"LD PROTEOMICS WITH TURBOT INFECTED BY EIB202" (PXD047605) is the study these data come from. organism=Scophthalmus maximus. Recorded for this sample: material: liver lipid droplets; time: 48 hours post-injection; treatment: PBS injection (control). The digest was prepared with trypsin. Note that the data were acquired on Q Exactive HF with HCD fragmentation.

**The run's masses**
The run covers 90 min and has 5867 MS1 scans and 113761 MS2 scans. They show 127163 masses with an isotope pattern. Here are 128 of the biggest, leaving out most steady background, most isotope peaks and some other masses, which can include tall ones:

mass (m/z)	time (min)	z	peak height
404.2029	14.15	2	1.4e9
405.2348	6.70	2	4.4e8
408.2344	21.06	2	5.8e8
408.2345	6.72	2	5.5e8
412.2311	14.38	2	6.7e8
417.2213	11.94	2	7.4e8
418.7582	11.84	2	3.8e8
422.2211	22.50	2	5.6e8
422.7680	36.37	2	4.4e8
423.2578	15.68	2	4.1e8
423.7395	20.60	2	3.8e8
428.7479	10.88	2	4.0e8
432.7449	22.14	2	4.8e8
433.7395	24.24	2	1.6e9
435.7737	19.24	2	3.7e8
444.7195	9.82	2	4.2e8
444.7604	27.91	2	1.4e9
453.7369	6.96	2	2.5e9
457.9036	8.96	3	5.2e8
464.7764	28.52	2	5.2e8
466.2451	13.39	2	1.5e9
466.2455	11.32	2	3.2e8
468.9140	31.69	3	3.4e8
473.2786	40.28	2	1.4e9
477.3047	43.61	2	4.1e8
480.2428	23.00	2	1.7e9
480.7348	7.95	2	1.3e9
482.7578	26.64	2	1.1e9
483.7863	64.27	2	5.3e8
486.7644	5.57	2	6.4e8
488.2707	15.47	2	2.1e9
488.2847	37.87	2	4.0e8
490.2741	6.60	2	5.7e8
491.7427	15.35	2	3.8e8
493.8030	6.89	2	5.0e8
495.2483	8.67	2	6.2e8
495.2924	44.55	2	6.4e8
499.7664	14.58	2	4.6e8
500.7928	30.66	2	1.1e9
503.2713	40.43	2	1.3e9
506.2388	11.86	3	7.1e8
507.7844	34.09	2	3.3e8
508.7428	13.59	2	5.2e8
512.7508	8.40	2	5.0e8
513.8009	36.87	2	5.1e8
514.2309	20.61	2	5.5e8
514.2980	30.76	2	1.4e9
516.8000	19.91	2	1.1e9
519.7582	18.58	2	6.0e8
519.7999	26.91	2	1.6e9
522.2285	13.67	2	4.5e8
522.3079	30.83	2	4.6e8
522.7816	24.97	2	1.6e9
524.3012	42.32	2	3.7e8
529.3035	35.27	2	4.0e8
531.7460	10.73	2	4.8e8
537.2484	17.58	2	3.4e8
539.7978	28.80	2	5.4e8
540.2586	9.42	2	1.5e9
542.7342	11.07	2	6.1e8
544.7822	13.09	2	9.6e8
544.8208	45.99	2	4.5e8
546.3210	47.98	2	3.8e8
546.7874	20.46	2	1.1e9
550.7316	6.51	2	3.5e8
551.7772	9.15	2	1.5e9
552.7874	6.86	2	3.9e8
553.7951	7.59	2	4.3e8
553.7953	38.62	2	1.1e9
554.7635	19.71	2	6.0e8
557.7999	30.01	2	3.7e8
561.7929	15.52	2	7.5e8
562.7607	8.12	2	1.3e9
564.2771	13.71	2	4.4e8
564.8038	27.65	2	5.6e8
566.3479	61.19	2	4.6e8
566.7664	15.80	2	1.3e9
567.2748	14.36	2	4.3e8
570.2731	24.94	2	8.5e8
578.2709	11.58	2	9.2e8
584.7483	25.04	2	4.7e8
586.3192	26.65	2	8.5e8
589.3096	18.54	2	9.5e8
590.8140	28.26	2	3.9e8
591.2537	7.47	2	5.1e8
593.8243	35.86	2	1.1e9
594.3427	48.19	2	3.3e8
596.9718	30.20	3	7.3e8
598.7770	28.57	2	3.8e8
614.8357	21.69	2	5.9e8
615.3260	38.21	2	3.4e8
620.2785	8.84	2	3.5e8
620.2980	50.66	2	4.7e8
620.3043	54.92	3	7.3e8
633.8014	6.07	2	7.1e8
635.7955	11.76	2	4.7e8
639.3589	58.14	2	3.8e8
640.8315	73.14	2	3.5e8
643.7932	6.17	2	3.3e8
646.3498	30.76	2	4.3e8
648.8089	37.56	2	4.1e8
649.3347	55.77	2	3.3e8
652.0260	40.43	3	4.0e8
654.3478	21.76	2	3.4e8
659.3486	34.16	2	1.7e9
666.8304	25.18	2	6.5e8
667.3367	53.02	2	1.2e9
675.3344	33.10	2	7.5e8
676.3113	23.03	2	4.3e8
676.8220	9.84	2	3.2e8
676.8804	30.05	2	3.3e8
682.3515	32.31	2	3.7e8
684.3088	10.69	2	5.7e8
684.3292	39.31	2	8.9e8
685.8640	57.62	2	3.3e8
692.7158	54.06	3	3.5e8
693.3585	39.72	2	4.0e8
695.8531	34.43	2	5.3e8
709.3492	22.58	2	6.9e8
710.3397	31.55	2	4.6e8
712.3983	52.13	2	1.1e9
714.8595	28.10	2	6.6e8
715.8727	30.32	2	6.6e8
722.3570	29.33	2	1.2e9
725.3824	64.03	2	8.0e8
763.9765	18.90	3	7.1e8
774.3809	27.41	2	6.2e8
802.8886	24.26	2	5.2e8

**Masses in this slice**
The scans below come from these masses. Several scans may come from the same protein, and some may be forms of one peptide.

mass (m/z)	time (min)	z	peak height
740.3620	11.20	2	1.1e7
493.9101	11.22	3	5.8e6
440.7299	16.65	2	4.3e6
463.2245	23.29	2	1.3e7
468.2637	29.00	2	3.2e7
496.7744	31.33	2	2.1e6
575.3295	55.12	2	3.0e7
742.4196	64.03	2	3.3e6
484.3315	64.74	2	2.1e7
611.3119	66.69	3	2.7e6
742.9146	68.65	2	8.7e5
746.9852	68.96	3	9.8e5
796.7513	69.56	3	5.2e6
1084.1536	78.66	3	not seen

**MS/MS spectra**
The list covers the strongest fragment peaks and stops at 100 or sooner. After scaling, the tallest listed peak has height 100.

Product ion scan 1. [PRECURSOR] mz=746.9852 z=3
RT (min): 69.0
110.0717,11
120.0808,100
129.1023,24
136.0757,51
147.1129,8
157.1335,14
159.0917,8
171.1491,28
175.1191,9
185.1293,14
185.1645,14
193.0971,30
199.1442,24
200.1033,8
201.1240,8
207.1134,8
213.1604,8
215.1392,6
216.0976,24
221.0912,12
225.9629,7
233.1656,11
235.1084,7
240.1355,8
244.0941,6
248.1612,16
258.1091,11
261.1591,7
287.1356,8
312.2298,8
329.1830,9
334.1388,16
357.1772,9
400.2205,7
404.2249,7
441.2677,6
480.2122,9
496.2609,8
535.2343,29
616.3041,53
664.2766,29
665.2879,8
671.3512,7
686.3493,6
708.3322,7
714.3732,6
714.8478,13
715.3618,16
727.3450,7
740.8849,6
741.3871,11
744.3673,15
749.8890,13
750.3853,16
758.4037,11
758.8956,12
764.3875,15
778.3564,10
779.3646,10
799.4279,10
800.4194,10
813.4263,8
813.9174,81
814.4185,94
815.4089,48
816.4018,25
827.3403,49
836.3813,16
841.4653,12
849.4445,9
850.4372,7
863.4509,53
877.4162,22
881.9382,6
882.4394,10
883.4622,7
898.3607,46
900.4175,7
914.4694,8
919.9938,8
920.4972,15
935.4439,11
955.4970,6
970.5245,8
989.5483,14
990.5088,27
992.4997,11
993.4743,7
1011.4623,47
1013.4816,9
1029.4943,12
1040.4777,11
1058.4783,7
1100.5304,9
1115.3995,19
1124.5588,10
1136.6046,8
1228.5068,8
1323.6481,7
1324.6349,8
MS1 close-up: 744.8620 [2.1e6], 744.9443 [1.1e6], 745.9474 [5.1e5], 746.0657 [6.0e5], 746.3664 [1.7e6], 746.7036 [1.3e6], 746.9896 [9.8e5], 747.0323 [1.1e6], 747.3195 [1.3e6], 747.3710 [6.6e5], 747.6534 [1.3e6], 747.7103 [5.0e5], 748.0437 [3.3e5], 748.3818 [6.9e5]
Shortlist:
1) GYFDEEMNEILAYEGDDTK (90%)
Source protein: Putative desmoplakin (SMAX5B_006357, A0A2U9BJ22)
Ion assignments: 120.0808 Imm-F | 136.0757 Imm-Y | 827.3403 y7 | 1011.4623 y9 | 193.0971 a2 | 664.2766 y6 | 535.2343 y5 | 129.1023 y1-H2O | 1115.3995 b9 | 248.1612 y2 | 221.0912 b2 | 1124.5588 y10 | 357.1772 internal NEI | 147.1129 y1
Likely also present: M(ox)LVGM(ox)VDVIFADVAQPDQTR/3 at m/z 746.36, with 175.1191 y1 | 404.2249 y3 | 616.3041 y5 | 744.3673 y6 | 877.4162 b8 | 914.4694 y8 | 1029.4943 y9 | 1100.5304 y10

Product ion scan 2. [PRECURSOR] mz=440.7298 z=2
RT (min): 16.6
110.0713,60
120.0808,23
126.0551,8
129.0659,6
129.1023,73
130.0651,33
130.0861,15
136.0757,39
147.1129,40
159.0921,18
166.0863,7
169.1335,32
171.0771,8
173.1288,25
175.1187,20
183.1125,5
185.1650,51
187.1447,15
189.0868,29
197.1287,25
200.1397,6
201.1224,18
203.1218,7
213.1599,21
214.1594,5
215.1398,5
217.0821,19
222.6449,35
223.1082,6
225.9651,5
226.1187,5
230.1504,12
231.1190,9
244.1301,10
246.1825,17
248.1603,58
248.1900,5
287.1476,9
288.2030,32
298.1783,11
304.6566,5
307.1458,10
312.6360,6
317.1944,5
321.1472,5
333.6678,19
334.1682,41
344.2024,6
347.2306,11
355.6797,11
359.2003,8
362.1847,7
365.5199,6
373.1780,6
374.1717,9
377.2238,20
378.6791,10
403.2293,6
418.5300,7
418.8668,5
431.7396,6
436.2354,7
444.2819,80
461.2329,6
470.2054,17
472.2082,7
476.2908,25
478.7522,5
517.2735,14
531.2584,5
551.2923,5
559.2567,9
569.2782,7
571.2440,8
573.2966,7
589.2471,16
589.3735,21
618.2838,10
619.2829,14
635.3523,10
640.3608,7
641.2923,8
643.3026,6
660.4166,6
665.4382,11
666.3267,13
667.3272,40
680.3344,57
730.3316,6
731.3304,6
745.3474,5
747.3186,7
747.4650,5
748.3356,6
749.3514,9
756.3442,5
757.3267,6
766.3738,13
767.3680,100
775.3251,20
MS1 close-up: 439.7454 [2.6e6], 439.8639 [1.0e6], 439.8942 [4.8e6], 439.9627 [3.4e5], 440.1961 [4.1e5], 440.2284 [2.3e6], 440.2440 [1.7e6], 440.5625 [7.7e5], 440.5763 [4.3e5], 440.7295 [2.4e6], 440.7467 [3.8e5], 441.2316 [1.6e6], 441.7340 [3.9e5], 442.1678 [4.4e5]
Shortlist:
1) ISYNDLR (95%)
Source protein: Putative desmoplakin (SMAX5B_006357, A0A2U9BJ22)
Ion assignments: 767.3680 y6 | 680.3344 y5 | 136.0757 Imm-Y | 288.2030 y2 | 173.1288 a2 | 175.1187 y1 | 201.1224 b2 | 517.2735 y4 | 749.3514 y6-H2O | 403.2293 y3 | 183.1125 b2-H2O
Likely also present: SEDKEWVPVTK/3 at m/z 439.89, with 147.1129 y1 | 217.0821 b2 | 248.1603 y2 | 347.2306 y3 | 444.2819 y4 | 589.2471 b5 | 775.3251 b6

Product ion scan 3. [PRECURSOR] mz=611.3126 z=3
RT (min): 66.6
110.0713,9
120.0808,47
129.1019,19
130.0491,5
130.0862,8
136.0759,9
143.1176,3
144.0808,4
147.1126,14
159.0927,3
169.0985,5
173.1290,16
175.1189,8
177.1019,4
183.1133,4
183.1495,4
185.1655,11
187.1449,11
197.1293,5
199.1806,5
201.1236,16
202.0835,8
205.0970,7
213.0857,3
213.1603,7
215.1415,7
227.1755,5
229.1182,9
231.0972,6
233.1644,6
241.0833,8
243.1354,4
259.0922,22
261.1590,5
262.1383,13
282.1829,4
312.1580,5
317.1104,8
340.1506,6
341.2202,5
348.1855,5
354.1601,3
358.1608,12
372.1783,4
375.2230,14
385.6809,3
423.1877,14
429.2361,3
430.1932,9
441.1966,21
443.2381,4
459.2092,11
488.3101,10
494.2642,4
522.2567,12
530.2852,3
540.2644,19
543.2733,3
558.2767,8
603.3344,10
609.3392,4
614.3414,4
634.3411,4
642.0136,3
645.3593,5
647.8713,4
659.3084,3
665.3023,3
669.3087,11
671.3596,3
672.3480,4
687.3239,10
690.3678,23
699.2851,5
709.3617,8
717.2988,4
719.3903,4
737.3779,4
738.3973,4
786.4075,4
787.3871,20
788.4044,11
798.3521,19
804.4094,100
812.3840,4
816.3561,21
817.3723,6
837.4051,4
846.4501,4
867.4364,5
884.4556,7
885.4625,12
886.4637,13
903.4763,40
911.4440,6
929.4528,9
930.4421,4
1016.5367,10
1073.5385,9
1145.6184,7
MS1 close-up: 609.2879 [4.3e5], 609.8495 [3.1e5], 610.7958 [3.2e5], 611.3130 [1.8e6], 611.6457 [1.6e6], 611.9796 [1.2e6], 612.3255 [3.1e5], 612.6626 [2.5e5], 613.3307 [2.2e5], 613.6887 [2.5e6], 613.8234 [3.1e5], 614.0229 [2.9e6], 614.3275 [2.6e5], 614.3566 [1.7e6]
Shortlist:
1) EEVTVEELVNSDLLDK (99%)
Source protein: Putative desmoplakin (SMAX5B_006357, A0A2U9BJ22)
Ion assignments: 804.4094 y7 | 903.4763 y8 | 690.3678 y6 | 259.0922 b2 | 441.1966 b4-H2O | 816.3561 b7 | 787.3871 y7-NH3 | 798.3521 b7-H2O | 540.2644 b5-H2O | 129.1019 y1-H2O | 201.1236 internal VT | 173.1290 internal VT-CO | 375.2230 y3 | 147.1126 y1 | 262.1383 y2 | 886.4637 y8-H2O M+1 | 885.4625 y8-H2O | 358.1608 b3 | 459.2092 b4 | 669.3087 b6-H2O | 185.1655 internal LV-CO | 687.3239 b6 | 488.3101 y4 | 603.3344 y5 | 430.1932 internal NSDL | 229.1182 internal EV | 929.4528 b8 | 558.2767 b5 | 241.0833 b2-H2O | 130.0862 y1-NH3 | 317.1104 internal NSD | 202.0835 internal NS | 213.1603 internal LV | 911.4440 b8-H2O | 231.0972 a2 | 340.1506 b3-H2O | 199.1806 internal LL-CO | 227.1755 internal LL | 672.3480 y6-H2O | 372.1783 internal EEL | 786.4075 y7-H2O | 183.1133 internal VT-H2O | 243.1354 internal EL | 443.2381 y8-H2O^2 | 429.2361 internal EVTV | 530.2852 a5

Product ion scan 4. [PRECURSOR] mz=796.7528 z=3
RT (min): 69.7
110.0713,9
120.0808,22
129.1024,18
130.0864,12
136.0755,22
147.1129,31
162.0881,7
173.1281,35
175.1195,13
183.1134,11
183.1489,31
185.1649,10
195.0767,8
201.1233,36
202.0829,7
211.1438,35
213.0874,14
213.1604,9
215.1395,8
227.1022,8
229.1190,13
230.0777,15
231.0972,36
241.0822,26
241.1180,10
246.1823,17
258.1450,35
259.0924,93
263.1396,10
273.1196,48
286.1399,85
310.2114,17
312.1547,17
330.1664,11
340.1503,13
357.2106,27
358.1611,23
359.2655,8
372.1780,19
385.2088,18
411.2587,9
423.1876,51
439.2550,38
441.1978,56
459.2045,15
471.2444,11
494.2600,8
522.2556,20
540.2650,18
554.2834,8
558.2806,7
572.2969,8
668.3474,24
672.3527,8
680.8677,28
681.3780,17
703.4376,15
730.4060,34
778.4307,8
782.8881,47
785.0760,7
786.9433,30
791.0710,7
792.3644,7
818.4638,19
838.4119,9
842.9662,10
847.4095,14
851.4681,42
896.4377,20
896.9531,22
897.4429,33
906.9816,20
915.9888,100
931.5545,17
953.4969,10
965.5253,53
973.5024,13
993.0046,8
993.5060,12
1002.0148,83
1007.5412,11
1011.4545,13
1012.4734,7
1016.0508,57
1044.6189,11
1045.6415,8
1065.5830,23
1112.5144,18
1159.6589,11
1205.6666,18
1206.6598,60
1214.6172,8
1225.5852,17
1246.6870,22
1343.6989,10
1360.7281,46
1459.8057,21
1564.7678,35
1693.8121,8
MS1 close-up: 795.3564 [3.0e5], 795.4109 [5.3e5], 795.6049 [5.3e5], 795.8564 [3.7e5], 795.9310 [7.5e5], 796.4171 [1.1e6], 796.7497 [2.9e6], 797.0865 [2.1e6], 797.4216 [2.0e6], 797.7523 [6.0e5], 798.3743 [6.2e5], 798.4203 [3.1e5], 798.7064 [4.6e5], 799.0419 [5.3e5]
Relative to scan 3, the neutral mass is about 556.32 Da heavier. Recurring here: scan 3's b2, b3, b4, b5 and y1. Shifted by that mass: scan 3's y2 to 818.4638 (y7 here), y3 to 931.5545 (y8 here), y4 to 1044.6189 (y9 here), y5 to 1159.6589 (y10 here), y6 to 1246.6870 (y11 here).
Shortlist:
1) EEVTVEELVNSDLLDKTDIVK (99%)
Source protein: Putative desmoplakin (SMAX5B_006357, A0A2U9BJ22)
Ion assignments: 915.9888 y16^2 | 259.0924 b2 | 1016.0508 y18^2 | 441.1978 b4-H2O | 965.5253 y17^2 | 1360.7281 y12 | 851.4681 y15^2 | 201.1233 internal VT | 231.0972 a2 | 173.1281 internal VT-CO | 730.4060 y13^2 | 147.1129 y1 | 786.9433 y14^2 | 680.8677 y12^2 | 357.2106 internal LDK | 241.0822 b2-H2O | 358.1611 b3 | 1065.5830 y19^2 | 1246.6870 y11 | 1459.8057 y13 | 906.9816 y16-H2O^2 | 818.4638 y7 | 372.1780 internal EEL | 129.1024 y1-H2O | 540.2650 b5-H2O | 246.1823 y2 | 931.5545 y8 | 703.4376 y6 | 459.2045 b4 | 229.1190 internal EV | 340.1503 b3-H2O | 130.0864 y1-NH3 | 1007.5412 y18-NH3^2 | 1159.6589 y10 | 183.1134 internal VT-H2O | 471.2444 internal VEEL | 1044.6189 y9 | 330.1664 a3 | 842.9662 y15-NH3^2 | 185.1649 internal LV-CO | 1343.6989 y12-NH3 | 213.1604 internal LV | 672.3527 y12-NH3^2 | 778.4307 y14-NH3^2 | 359.2655 y3 | 558.2806 b5 | 202.0829 internal NS | 791.0710 parent-NH3^3

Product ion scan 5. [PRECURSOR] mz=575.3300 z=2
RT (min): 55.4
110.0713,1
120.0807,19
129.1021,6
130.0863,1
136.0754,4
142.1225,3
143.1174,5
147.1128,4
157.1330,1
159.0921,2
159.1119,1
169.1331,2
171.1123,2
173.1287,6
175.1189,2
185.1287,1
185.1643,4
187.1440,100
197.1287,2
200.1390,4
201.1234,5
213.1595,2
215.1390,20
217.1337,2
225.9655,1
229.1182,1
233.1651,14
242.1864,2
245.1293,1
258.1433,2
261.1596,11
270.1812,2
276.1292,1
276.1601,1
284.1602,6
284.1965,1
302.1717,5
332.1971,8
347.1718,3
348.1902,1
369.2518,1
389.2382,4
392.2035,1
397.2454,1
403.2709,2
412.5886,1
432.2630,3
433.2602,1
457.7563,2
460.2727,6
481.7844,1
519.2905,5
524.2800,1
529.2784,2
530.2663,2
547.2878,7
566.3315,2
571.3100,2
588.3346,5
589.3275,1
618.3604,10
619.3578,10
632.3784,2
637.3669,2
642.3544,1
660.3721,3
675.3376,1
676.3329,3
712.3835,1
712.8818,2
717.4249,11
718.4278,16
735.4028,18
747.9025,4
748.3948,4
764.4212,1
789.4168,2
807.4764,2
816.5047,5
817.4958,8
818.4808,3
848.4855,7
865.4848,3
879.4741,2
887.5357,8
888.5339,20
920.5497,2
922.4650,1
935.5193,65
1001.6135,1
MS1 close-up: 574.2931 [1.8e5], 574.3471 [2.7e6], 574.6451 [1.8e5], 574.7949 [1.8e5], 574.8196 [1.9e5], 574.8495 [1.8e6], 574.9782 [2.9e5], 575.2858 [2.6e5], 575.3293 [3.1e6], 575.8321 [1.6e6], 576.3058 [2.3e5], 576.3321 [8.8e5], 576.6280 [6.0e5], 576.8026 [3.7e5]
Shortlist:
1) TISLFQAIEK (99%)
Source protein: Putative desmoplakin (SMAX5B_006357, A0A2U9BJ22)
Ion assignments: 187.1440 a2 | 935.5193 y8 | 215.1390 b2 | 120.0807 Imm-F | 735.4028 y6 | 848.4855 y7 | 460.2727 y4 | 129.1021 y1-H2O | 173.1287 internal IS-CO | 284.1602 b3-H2O | 588.3346 y5 | 302.1717 b3 | 201.1234 internal IS | 389.2382 y3 | 147.1128 y1 | 347.1718 internal FQA | 571.3100 y5-NH3 | 197.1287 b2-H2O | 258.1433 y2-H2O | 185.1287 internal AI | 157.1330 internal AI-CO | 348.1902 internal SLF | 130.0863 y1-NH3 | 397.2454 b4-H2O
Likely also present: FLAVVVSSLGR/2 at m/z 574.35, with 175.1189 y1 | 261.1596 b2 | 332.1971 b3 | 519.2905 y5 | 618.3604 y6 | 717.4249 y7 | 887.5357 y9

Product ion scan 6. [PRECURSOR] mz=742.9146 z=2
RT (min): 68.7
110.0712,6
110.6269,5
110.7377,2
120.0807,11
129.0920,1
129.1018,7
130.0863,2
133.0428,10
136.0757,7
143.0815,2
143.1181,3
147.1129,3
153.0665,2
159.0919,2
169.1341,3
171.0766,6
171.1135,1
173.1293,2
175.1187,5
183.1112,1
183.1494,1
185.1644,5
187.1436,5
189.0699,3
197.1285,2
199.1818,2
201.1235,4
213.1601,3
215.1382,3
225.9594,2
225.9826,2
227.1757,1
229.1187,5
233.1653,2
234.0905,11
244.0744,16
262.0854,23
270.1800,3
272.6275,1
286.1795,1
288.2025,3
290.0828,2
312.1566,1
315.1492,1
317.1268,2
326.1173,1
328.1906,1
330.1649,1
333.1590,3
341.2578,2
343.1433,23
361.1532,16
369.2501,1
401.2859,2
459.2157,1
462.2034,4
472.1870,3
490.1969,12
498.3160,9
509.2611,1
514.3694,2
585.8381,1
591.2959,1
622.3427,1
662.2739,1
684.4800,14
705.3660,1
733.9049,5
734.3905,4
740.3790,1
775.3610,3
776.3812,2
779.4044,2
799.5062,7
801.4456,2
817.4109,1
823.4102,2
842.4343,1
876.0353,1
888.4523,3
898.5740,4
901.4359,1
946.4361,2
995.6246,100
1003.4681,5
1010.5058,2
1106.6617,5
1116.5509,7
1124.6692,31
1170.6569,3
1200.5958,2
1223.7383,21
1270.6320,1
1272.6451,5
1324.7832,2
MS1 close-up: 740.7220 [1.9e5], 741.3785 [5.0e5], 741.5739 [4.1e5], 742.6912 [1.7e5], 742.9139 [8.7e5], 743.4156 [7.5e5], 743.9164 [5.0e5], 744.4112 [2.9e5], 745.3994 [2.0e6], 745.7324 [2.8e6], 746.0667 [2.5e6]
Shortlist:
1) C(cam)TVEPVN(deam)GLLLLR (99%)
Source protein: Putative desmoplakin (SMAX5B_006357, A0A2U9BJ22)
Ion assignments: 995.6246 y9 | 1124.6692 y10 | 262.0854 b2 | 343.1433 b3-H2O | 1223.7383 y11 | 244.0744 b2-H2O | 361.1532 b3 | 684.4800 y6 | 490.1969 b4 | 234.0905 a2 | 133.0428 a1 | 498.3160 y9^2 | 799.5062 y7 | 175.1187 y1 | 1106.6617 y10-H2O | 733.9049 parent-H2O^2 | 229.1187 internal VE | 898.5740 y8 | 734.3905 parent-NH3^2 | 201.1235 internal TV | 462.2034 a4 | 169.1341 internal PV-CO | 472.1870 b4-H2O | 143.1181 internal GL-CO | 333.1590 a3 | 288.2025 y2 | 401.2859 y3 | 514.3694 y4 | 197.1285 internal PV | 173.1293 internal TV-CO | 199.1818 internal LL-CO | 1324.7832 y12 | 183.1112 internal TV-H2O | 171.1135 internal GL | 312.1566 internal PVN(deam) | 330.1649 internal TVE | 227.1757 internal LL

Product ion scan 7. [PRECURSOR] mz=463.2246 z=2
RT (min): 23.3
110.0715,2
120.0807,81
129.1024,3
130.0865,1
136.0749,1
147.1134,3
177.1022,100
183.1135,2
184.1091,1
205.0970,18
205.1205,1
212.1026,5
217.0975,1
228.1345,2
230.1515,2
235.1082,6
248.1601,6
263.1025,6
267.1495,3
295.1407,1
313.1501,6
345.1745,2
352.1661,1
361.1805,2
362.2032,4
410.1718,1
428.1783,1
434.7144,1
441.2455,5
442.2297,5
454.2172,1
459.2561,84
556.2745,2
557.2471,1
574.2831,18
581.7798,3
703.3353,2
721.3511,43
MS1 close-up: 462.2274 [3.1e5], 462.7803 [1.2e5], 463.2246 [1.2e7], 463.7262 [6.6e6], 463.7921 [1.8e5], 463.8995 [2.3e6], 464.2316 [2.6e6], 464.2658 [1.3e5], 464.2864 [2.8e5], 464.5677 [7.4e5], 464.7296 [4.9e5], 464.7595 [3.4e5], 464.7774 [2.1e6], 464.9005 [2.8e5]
Shortlist:
1) GFFDPNTK (99%)
Source protein: Putative desmoplakin (SMAX5B_006357, A0A2U9BJ22)
Ion assignments: 177.1022 a2 | 459.2561 y4 | 120.0807 Imm-F | 721.3511 y6 | 574.2831 y5 | 205.0970 b2 | 313.1501 internal PNT | 263.1025 internal FD | 235.1082 internal FD-CO | 248.1601 y2 | 212.1026 internal PN | 442.2297 y4-NH3 | 441.2455 y4-H2O | 362.2032 y3 | 147.1134 y1 | 129.1024 y1-H2O | 556.2745 y5-H2O | 361.1805 y6^2 | 345.1745 y3-NH3 | 703.3353 y6-H2O | 230.1515 y2-H2O | 295.1407 internal PNT-H2O | 130.0865 y1-NH3 | 410.1718 internal FFD | 428.1783 internal DPNT | 352.1661 b3 | 454.2172 parent-H2O^2 | 184.1091 internal PN-CO | 434.7144 y7^2

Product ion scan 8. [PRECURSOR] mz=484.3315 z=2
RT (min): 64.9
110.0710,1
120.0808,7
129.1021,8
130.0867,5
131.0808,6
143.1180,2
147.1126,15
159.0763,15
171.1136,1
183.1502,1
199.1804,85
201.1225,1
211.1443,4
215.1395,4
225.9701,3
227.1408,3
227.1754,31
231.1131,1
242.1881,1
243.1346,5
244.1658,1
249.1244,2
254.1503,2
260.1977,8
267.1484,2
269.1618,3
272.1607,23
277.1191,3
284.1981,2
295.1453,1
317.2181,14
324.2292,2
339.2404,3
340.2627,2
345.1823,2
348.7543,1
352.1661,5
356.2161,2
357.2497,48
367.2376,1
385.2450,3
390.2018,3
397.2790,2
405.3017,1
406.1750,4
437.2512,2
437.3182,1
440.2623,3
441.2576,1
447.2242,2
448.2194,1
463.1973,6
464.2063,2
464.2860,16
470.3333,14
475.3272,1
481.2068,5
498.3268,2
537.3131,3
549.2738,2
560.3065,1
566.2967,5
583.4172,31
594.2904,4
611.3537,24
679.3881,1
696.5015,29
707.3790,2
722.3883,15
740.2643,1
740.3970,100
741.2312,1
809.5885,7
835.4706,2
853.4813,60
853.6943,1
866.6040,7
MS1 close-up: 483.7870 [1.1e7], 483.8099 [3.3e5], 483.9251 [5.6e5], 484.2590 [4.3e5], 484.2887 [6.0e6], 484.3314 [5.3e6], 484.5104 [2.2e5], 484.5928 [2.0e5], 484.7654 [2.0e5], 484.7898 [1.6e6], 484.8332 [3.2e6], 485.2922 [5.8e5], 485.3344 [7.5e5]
Shortlist:
1) TGLILLPLK (99%)
Source protein: Putative desmoplakin (SMAX5B_006357, A0A2U9BJ22)
Ion assignments: 357.2497 y3 | 583.4172 y5 | 696.5015 y6 | 272.1607 b3 | 159.0763 b2 | 147.1126 y1 | 470.3333 y4 | 260.1977 y2 | 129.1021 y1-H2O | 809.5885 y7 | 866.6040 y8 | 131.0808 a2 | 130.0867 y1-NH3 | 385.2450 b4 | 339.2404 y3-H2O | 498.3268 b5 | 284.1981 internal GLI | 397.2790 internal GLIL | 254.1503 b3-H2O | 324.2292 internal LLP | 475.3272 parent-H2O^2 | 367.2376 b4-H2O | 244.1658 a3 | 242.1881 y2-H2O | 348.7543 y6^2
Likely also present: ILEFFGLK/2 at m/z 483.79, with 227.1754 b2 | 317.2181 y3 | 356.2161 b3 | 464.2860 y4 | 611.3537 y5 | 707.3790 b6 | 740.3970 y6 | 853.4813 y7

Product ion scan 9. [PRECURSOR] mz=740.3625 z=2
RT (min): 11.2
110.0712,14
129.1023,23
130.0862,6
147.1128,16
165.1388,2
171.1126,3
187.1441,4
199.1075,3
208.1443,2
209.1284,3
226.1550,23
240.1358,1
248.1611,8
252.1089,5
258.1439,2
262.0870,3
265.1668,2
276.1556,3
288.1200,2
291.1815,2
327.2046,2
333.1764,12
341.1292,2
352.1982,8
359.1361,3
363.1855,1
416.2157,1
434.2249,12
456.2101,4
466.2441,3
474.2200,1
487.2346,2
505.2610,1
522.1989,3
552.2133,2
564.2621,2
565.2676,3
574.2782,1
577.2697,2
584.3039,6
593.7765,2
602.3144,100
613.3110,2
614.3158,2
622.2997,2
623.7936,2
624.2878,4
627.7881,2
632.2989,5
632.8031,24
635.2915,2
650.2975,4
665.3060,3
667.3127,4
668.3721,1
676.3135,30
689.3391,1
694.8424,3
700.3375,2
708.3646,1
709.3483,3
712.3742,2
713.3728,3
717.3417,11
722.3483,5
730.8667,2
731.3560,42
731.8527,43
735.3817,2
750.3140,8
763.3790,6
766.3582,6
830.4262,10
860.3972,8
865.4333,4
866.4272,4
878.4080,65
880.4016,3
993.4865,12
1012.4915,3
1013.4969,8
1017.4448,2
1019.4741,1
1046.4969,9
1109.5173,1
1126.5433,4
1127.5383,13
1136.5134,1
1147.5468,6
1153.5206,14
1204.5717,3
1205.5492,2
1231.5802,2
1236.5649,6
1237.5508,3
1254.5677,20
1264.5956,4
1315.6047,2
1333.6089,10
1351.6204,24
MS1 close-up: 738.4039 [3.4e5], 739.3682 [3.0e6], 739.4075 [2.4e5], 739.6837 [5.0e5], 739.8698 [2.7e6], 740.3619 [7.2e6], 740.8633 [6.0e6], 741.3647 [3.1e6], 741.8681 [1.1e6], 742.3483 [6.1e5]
Shortlist:
1) KPTC(cam)YLDPATGEK (99%)
Source protein: Putative desmoplakin (SMAX5B_006357, A0A2U9BJ22)
Ion assignments: 602.3144 y6 | 878.4080 b7 | 731.8527 parent-NH3^2 | 731.3560 parent-H2O^2 | 676.3135 y12^2 | 1351.6204 y12 | 226.1550 b2 | 129.1023 y1-H2O | 1254.5677 y11 | 147.1128 y1 | 1153.5206 y10 | 434.2249 y4 | 993.4865 y9 | 333.1764 y3 | 717.3417 y7 | 830.4262 y8 | 1333.6089 b12 | 1046.4969 b9 | 750.3140 internal PTC(cam)YLD | 860.3972 b7-H2O | 763.3790 b6 | 130.0862 y1-NH3 | 1147.5468 b10 | 1236.5649 y11-H2O | 584.3039 y6-H2O | 667.3127 b12^2 | 456.2101 internal PATGE | 650.2975 b5 | 1204.5717 b11 | 199.1075 internal PT | 209.1284 b2-NH3 | 276.1556 y2 | 359.1361 internal PTC(cam) | 1237.5508 y11-NH3 | 262.0870 internal TC(cam) | 565.2676 b10-H2O^2 | 171.1126 internal PT-CO | 522.1989 internal PTC(cam)Y | 258.1439 y2-H2O | 341.1292 internal PTC(cam)-H2O | 327.2046 b3 | 487.2346 b4 | 1315.6047 b12-H2O | 577.2697 y10^2 | 627.7881 y11^2 | 593.7765 b11-H2O^2 | 622.2997 a5 | 288.1200 internal TGE | 208.1443 b2-H2O | 735.3817 a6 | 552.2133 internal C(cam)YLD | 505.2610 y5 | 574.2782 b10^2 | 416.2157 y4-H2O
Likely also present: TLHNFVTTSNDTK/2 at m/z 739.37, with 248.1611 y2 | 352.1982 b3 | 363.1855 y3 | 466.2441 b4 | 564.2621 y5 | 613.3110 b5 | 665.3060 y6 | 712.3742 b6 | 766.3582 y7 | 1012.4915 y9 | 1126.5433 y10

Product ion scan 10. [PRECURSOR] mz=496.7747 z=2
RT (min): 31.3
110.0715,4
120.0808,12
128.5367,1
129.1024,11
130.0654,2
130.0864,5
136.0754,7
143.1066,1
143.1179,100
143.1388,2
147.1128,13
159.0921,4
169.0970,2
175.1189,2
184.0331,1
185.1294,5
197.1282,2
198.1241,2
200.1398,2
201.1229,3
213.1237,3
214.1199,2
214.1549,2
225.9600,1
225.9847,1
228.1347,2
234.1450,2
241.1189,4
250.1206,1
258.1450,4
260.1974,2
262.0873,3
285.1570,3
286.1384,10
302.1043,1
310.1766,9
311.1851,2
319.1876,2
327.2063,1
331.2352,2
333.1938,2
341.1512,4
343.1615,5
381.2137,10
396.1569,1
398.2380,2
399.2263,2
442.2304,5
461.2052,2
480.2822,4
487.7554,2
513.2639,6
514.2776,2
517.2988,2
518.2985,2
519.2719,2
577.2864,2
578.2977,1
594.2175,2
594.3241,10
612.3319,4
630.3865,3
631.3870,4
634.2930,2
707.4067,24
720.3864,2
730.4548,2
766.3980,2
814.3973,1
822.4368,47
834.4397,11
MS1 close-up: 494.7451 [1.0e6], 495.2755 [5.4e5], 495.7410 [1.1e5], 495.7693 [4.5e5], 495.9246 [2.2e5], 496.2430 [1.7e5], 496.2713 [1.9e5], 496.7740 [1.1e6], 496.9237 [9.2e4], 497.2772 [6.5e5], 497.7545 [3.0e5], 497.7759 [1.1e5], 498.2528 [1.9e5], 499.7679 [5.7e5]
Shortlist:
1) (cam)-IDLNVAYK (85%)
Source protein: Putative desmoplakin (SMAX5B_006357, A0A2U9BJ22)
Ion assignments: 143.1179 a1 | 822.4368 y7 | 707.4067 y6 | 147.1128 y1 | 129.1024 y1-H2O | 286.1384 b2 | 594.3241 y5 | 381.2137 y3 | 310.1766 y2 | 136.0754 Imm-Y | 513.2639 b4 | 442.2304 internal DLNV | 343.1615 internal DLN | 130.0864 y1-NH3 | 480.2822 y4 | 258.1450 a2 | 612.3319 b5 | 285.1570 internal NVA | 399.2263 b3 | 398.2380 internal LNVA | 228.1347 internal LN | 200.1398 internal LN-CO | 214.1199 internal NV

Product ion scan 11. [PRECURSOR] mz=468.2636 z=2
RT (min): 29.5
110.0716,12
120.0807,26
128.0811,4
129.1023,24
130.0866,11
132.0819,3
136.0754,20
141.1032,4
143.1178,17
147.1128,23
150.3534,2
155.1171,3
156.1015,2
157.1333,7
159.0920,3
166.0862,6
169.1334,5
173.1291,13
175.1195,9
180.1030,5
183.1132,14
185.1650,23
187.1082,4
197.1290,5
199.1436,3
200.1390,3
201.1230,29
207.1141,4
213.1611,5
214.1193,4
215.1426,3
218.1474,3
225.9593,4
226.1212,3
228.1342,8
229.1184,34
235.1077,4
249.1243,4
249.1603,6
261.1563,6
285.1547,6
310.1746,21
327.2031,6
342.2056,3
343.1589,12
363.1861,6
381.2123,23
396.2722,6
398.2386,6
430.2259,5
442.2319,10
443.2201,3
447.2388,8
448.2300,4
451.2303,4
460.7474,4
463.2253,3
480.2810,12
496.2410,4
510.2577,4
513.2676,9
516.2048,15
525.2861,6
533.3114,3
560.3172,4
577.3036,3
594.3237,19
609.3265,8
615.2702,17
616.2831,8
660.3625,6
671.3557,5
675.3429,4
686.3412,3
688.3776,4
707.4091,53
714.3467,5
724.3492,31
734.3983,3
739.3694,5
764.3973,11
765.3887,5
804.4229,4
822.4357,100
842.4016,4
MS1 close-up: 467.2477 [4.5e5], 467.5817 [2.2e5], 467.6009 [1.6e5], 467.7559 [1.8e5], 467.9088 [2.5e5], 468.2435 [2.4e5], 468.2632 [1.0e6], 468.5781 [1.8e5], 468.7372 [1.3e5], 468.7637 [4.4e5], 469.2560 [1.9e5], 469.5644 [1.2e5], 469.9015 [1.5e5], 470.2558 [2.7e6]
Relative to scan 10, the neutral mass is about 57.02 Da lighter. Recurring here: that scan's y1, y2, y3, y4, y5, y6 and y7. Moved by the same mass: scan 10's b2 to 229.1184, b3 to 342.2056.
Shortlist:
1) IDLNVAYK (99%)
Source protein: Putative desmoplakin (SMAX5B_006357, A0A2U9BJ22)
Ion assignments: 822.4357 y7 | 707.4091 y6 | 229.1184 b2 | 201.1230 a2 | 129.1023 y1-H2O | 147.1128 y1 | 381.2123 y3 | 310.1746 y2 | 136.0754 Imm-Y | 594.3237 y5 | 480.2810 y4 | 343.1589 internal DLN | 130.0866 y1-NH3 | 442.2319 internal DLNV | 609.3265 b6-NH3 | 228.1342 internal LN | 327.2031 internal LNV | 398.2386 internal LNVA | 285.1547 internal NVA | 804.4229 y7-H2O | 214.1193 internal NV | 207.1141 internal AY-CO | 235.1077 internal AY | 577.3036 y5-NH3 | 200.1390 internal LN-CO | 342.2056 b3

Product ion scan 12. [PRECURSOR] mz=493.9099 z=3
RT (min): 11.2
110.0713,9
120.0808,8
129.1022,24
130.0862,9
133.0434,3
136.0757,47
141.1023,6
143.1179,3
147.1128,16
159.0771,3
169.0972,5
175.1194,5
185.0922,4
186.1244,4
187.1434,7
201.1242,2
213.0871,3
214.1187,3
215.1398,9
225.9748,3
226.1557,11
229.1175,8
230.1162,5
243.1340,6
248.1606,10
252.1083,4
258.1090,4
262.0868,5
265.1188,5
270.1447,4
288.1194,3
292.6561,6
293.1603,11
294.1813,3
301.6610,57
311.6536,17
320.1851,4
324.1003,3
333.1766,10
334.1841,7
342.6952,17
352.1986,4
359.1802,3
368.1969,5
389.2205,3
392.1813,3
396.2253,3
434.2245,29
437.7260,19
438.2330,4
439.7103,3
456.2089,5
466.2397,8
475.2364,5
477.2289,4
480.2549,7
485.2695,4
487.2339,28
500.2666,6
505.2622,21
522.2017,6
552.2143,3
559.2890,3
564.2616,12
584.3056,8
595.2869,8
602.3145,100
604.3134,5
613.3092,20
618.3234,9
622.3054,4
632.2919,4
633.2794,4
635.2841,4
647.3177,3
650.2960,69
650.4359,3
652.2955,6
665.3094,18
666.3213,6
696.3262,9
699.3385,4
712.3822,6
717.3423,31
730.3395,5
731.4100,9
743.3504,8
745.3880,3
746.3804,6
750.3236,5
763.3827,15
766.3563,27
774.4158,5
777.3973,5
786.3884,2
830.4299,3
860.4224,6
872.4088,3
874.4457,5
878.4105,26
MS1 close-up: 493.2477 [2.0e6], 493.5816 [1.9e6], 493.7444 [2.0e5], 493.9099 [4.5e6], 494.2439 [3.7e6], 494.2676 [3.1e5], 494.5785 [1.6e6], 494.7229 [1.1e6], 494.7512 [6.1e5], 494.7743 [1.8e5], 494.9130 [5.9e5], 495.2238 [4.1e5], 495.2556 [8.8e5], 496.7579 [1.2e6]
The same neutral mass as scan 9, at another charge and at about the same time. Shared peaks include that scan's b7, y1, y3, y4, y5, y6, y7 and y8.
Shortlist:
1) KPTC(cam)YLDPATGEK (99%)
Source protein: Putative desmoplakin (SMAX5B_006357, A0A2U9BJ22)
Ion assignments: 602.3145 y6 | 650.2960 b5 | 301.6610 y6^2 | 136.0757 Imm-Y | 717.3423 y7 | 434.2245 y4 | 487.2339 b4 | 878.4105 b7 | 129.1022 y1-H2O | 505.2622 y5 | 147.1128 y1 | 763.3827 b6 | 226.1557 b2 | 333.1766 y3 | 130.0862 y1-NH3 | 584.3056 y6-H2O | 229.1175 internal LD | 141.1023 internal PA-CO | 522.2017 internal PTC(cam)Y | 292.6561 y6-H2O^2 | 456.2089 internal PATGE | 169.0972 internal PA | 262.0868 internal TC(cam) | 270.1447 internal PAT | 185.0922 internal DP-CO | 622.3054 a5 | 632.2919 b5-H2O | 635.2841 internal PTC(cam)YL | 699.3385 y7-H2O | 324.1003 internal C(cam)Y | 133.0434 Imm-C(cam) | 439.7103 b7^2 | 830.4299 y8 | 392.1813 internal YLD | 213.0871 internal DP | 159.0771 internal TG | 288.1194 internal TGE | 552.2143 internal C(cam)YLD | 201.1242 internal LD-CO

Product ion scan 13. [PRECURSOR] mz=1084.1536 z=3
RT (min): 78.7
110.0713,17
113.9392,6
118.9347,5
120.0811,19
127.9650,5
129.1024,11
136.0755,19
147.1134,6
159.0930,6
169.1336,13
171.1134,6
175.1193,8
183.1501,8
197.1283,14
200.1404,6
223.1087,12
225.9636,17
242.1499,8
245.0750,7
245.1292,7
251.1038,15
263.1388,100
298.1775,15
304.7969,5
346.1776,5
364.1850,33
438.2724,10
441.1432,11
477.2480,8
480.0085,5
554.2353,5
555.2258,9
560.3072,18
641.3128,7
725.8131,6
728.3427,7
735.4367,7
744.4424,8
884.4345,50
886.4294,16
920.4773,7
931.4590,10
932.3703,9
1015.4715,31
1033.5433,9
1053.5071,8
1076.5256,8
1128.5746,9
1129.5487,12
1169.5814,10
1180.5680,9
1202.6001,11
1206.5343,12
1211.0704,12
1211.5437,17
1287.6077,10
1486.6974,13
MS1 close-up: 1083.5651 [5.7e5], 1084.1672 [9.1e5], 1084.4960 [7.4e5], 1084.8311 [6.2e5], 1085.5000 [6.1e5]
Shortlist:
1) SYLYGSTC(cam)IAGIYDEAN(deam)DQIMPFYQAMK (60%)
2) SYLYGSTC(cam)IAGIYDEANDQIMPFYQAMK picked at isotope +1 (15%)
3) SYLYGSTC(cam)IAGIYDEANDQ(deam)IMPFYQAMK (15%)
Deamidation and a 13C precursor both add about 1 Da.
Source protein: Putative desmoplakin (SMAX5B_006357, A0A2U9BJ22)
Ion assignments (best match): 884.4345 y7 | 364.1850 b3 | 1015.4715 y8 | 136.0755 Imm-Y | 120.0811 Imm-F | 251.1038 b2 | 1486.6974 y12 | 223.1087 a2 | 129.1024 y1-H2O | 1128.5746 y9 | 932.3703 b8 | 477.2480 y4 | 242.1499 internal IAG | 147.1134 y1 | 346.1776 b3-H2O

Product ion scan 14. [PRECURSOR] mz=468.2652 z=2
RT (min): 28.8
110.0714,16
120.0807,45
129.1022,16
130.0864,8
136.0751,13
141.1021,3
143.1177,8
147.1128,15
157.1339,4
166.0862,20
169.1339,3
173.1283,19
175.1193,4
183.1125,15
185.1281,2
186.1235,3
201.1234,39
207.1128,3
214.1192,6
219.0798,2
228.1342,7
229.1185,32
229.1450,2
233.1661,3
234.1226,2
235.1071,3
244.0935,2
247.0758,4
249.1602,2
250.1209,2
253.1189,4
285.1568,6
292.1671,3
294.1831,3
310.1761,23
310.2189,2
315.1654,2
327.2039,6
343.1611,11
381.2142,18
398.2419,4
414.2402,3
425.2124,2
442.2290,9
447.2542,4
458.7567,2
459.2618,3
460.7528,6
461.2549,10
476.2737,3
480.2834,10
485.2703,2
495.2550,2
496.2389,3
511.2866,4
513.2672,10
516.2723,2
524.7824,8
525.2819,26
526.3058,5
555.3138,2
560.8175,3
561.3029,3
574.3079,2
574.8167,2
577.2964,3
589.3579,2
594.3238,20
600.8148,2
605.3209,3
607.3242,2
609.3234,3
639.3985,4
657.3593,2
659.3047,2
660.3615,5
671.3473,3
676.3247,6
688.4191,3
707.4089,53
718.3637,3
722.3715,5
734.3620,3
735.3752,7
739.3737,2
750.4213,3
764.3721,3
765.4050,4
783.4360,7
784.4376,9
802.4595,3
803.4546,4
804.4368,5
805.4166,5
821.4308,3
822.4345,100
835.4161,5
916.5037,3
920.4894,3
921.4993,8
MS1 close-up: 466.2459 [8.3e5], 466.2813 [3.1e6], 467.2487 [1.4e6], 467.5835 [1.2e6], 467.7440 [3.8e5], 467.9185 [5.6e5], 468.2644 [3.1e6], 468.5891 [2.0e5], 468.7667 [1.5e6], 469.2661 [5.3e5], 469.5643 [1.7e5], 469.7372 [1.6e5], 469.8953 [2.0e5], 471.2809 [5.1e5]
Same precursor as scan 11. The peaks in common include scan 11's b2, y1, y2, y3, y4, y5, y6 and y7.
Shortlist:
1) IDLNVAYK (99%)
Source protein: Putative desmoplakin (SMAX5B_006357, A0A2U9BJ22)
Ion assignments: 822.4345 y7 | 707.4089 y6 | 201.1234 a2 | 229.1185 b2 | 310.1761 y2 | 594.3238 y5 | 381.2142 y3 | 129.1022 y1-H2O | 147.1128 y1 | 136.0751 Imm-Y | 343.1611 internal DLN | 480.2834 y4 | 442.2290 internal DLNV | 130.0864 y1-NH3 | 228.1342 internal LN | 285.1568 internal NVA | 327.2039 internal LNV | 214.1192 internal NV | 805.4166 y7-NH3 | 398.2419 internal LNVA | 459.2618 parent-H2O^2 | 207.1128 internal AY-CO | 609.3234 b6-NH3 | 292.1671 y2-H2O | 577.2964 y5-NH3 | 235.1071 internal AY | 186.1235 internal NV-CO | 555.3138 b5

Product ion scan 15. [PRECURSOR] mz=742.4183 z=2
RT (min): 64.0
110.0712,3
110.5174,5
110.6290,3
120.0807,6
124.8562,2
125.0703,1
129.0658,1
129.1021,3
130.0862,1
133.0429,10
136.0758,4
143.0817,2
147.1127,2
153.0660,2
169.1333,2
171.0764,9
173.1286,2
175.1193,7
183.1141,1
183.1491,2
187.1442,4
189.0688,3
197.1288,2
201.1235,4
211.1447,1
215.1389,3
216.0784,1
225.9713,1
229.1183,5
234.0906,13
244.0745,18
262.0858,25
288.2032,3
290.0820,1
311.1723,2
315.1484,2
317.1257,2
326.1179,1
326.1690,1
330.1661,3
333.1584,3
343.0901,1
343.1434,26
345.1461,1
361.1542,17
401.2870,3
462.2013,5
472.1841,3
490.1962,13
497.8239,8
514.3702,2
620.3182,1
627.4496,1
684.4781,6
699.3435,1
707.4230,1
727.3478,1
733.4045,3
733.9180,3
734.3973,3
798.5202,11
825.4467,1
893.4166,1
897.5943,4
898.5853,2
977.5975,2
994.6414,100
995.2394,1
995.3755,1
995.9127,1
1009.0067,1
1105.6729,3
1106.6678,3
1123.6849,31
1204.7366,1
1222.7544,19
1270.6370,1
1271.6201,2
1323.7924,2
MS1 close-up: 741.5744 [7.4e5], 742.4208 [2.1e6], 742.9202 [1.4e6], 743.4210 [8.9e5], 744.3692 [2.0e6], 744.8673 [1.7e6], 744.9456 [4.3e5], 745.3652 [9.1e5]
Compared with scan 6, this peptide measures about 0.99 Da lighter. The peaks in common include that scan's b2, b3, b4, y1, y2, y3, y4 and y6. Moved by the same mass, divided by the ion's charge: that scan's y7 to 798.5202, y8 to 897.5943, y9 to 994.6414, y9^2 to 497.8239, y10 to 1123.6849.
Shortlist:
1) C(cam)TVEPVNGLLLLR (99%)
Source protein: Putative desmoplakin (SMAX5B_006357, A0A2U9BJ22)
Ion assignments: 994.6414 y9 | 1123.6849 y10 | 343.1434 b3-H2O | 262.0858 b2 | 1222.7544 y11 | 244.0745 b2-H2O | 361.1542 b3 | 490.1962 b4 | 234.0906 a2 | 798.5202 y7 | 133.0429 a1 | 497.8239 y9^2 | 175.1193 y1 | 684.4781 y6 | 229.1183 internal VE | 462.2013 a4 | 897.5943 y8 | 201.1235 internal TV | 472.1841 b4-H2O | 401.2870 y3 | 1106.6678 y10-NH3 | 1105.6729 y10-H2O | 288.2032 y2 | 333.1584 a3 | 330.1661 internal TVE | 169.1333 internal PV-CO | 173.1286 internal TV-CO | 514.3702 y4 | 197.1288 internal PV | 311.1723 internal PVN | 1323.7924 y12 | 326.1690 internal VEP | 1204.7366 y11-H2O | 627.4496 y5 | 183.1141 internal TV-H2O

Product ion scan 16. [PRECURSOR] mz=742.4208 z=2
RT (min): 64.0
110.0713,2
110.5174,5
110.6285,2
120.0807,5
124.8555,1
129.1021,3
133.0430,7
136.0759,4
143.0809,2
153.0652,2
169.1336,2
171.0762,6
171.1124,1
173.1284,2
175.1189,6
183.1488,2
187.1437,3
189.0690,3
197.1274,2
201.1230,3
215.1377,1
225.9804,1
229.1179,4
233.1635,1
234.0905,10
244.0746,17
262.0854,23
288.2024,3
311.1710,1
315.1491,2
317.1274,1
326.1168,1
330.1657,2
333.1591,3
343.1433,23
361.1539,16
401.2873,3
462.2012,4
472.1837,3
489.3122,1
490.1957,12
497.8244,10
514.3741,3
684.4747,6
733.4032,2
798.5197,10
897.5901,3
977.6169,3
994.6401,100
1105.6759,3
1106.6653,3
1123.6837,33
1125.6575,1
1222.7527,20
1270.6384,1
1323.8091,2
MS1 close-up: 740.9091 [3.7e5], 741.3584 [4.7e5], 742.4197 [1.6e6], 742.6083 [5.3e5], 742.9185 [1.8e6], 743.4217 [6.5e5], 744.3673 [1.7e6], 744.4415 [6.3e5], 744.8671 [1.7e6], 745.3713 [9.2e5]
The same precursor as scan 15 and at about the same time. Shared peaks include that scan's y6, y7, y8, y9, y9^2, y10, y11 and y12.
Shortlist:
1) C(cam)TVEPVNGLLLLR (99%)
Source protein: Putative desmoplakin (SMAX5B_006357, A0A2U9BJ22)
Ion assignments: 994.6401 y9 | 1123.6837 y10 | 262.0854 b2 | 343.1433 b3-H2O | 1222.7527 y11 | 244.0746 b2-H2O | 361.1539 b3 | 490.1957 b4 | 798.5197 y7 | 234.0905 a2 | 497.8244 y9^2 | 133.0430 a1 | 684.4747 y6 | 175.1189 y1 | 462.2012 a4 | 229.1179 internal VE | 201.1230 internal TV | 472.1837 b4-H2O | 897.5901 y8 | 514.3741 y4 | 401.2873 y3 | 1105.6759 y10-H2O | 288.2024 y2 | 333.1591 a3 | 1106.6653 y10-NH3 | 977.6169 y9-NH3 | 173.1284 internal TV-CO | 330.1657 internal TVE | 1323.8091 y12 | 169.1336 internal PV-CO | 197.1274 internal PV | 489.3122 y9-NH3^2 | 171.1124 internal GL | 311.1710 internal PVN

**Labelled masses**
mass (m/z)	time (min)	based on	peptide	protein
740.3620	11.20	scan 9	KPTC(cam)YLDPATGEK	Putative desmoplakin (A0A2U9BJ22)
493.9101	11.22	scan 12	KPTC(cam)YLDPATGEK	Putative desmoplakin (A0A2U9BJ22)
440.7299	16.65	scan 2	ISYNDLR	Putative desmoplakin (A0A2U9BJ22)
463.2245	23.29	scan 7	GFFDPNTK	Putative desmoplakin (A0A2U9BJ22)
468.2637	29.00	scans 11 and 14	IDLNVAYK	Putative desmoplakin (A0A2U9BJ22)
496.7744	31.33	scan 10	(cam)-IDLNVAYK	Putative desmoplakin (A0A2U9BJ22)
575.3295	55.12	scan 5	TISLFQAIEK	Putative desmoplakin (A0A2U9BJ22)
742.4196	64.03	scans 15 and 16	C(cam)TVEPVNGLLLLR	Putative desmoplakin (A0A2U9BJ22)
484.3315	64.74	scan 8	TGLILLPLK	Putative desmoplakin (A0A2U9BJ22)
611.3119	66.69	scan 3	EEVTVEELVNSDLLDK	Putative desmoplakin (A0A2U9BJ22)
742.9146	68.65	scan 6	C(cam)TVEPVN(deam)GLLLLR	Putative desmoplakin (A0A2U9BJ22)
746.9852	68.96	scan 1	GYFDEEMNEILAYEGDDTK	Putative desmoplakin (A0A2U9BJ22)
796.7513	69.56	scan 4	EEVTVEELVNSDLLDKTDIVK	Putative desmoplakin (A0A2U9BJ22)
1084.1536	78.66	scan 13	SYLYGSTC(cam)IAGIYDEAN(deam)DQIMPFYQAMK (uncertain)	Putative desmoplakin (A0A2U9BJ22)

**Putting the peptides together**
- Scans 1, 2, 3, 4, 5, 6, 7, 8, 9, 10, 11, 12, 13, 14, 15 and 16: 11 peptides of Putative desmoplakin (SMAX5B_006357, A0A2U9BJ22). These scans cover residues 1967-1986, 1989-2001, 2014-2034, 2051-2078, 2146-2155, 2185-2192, 2194-2220 and 2238-2246 of its 2662 residues.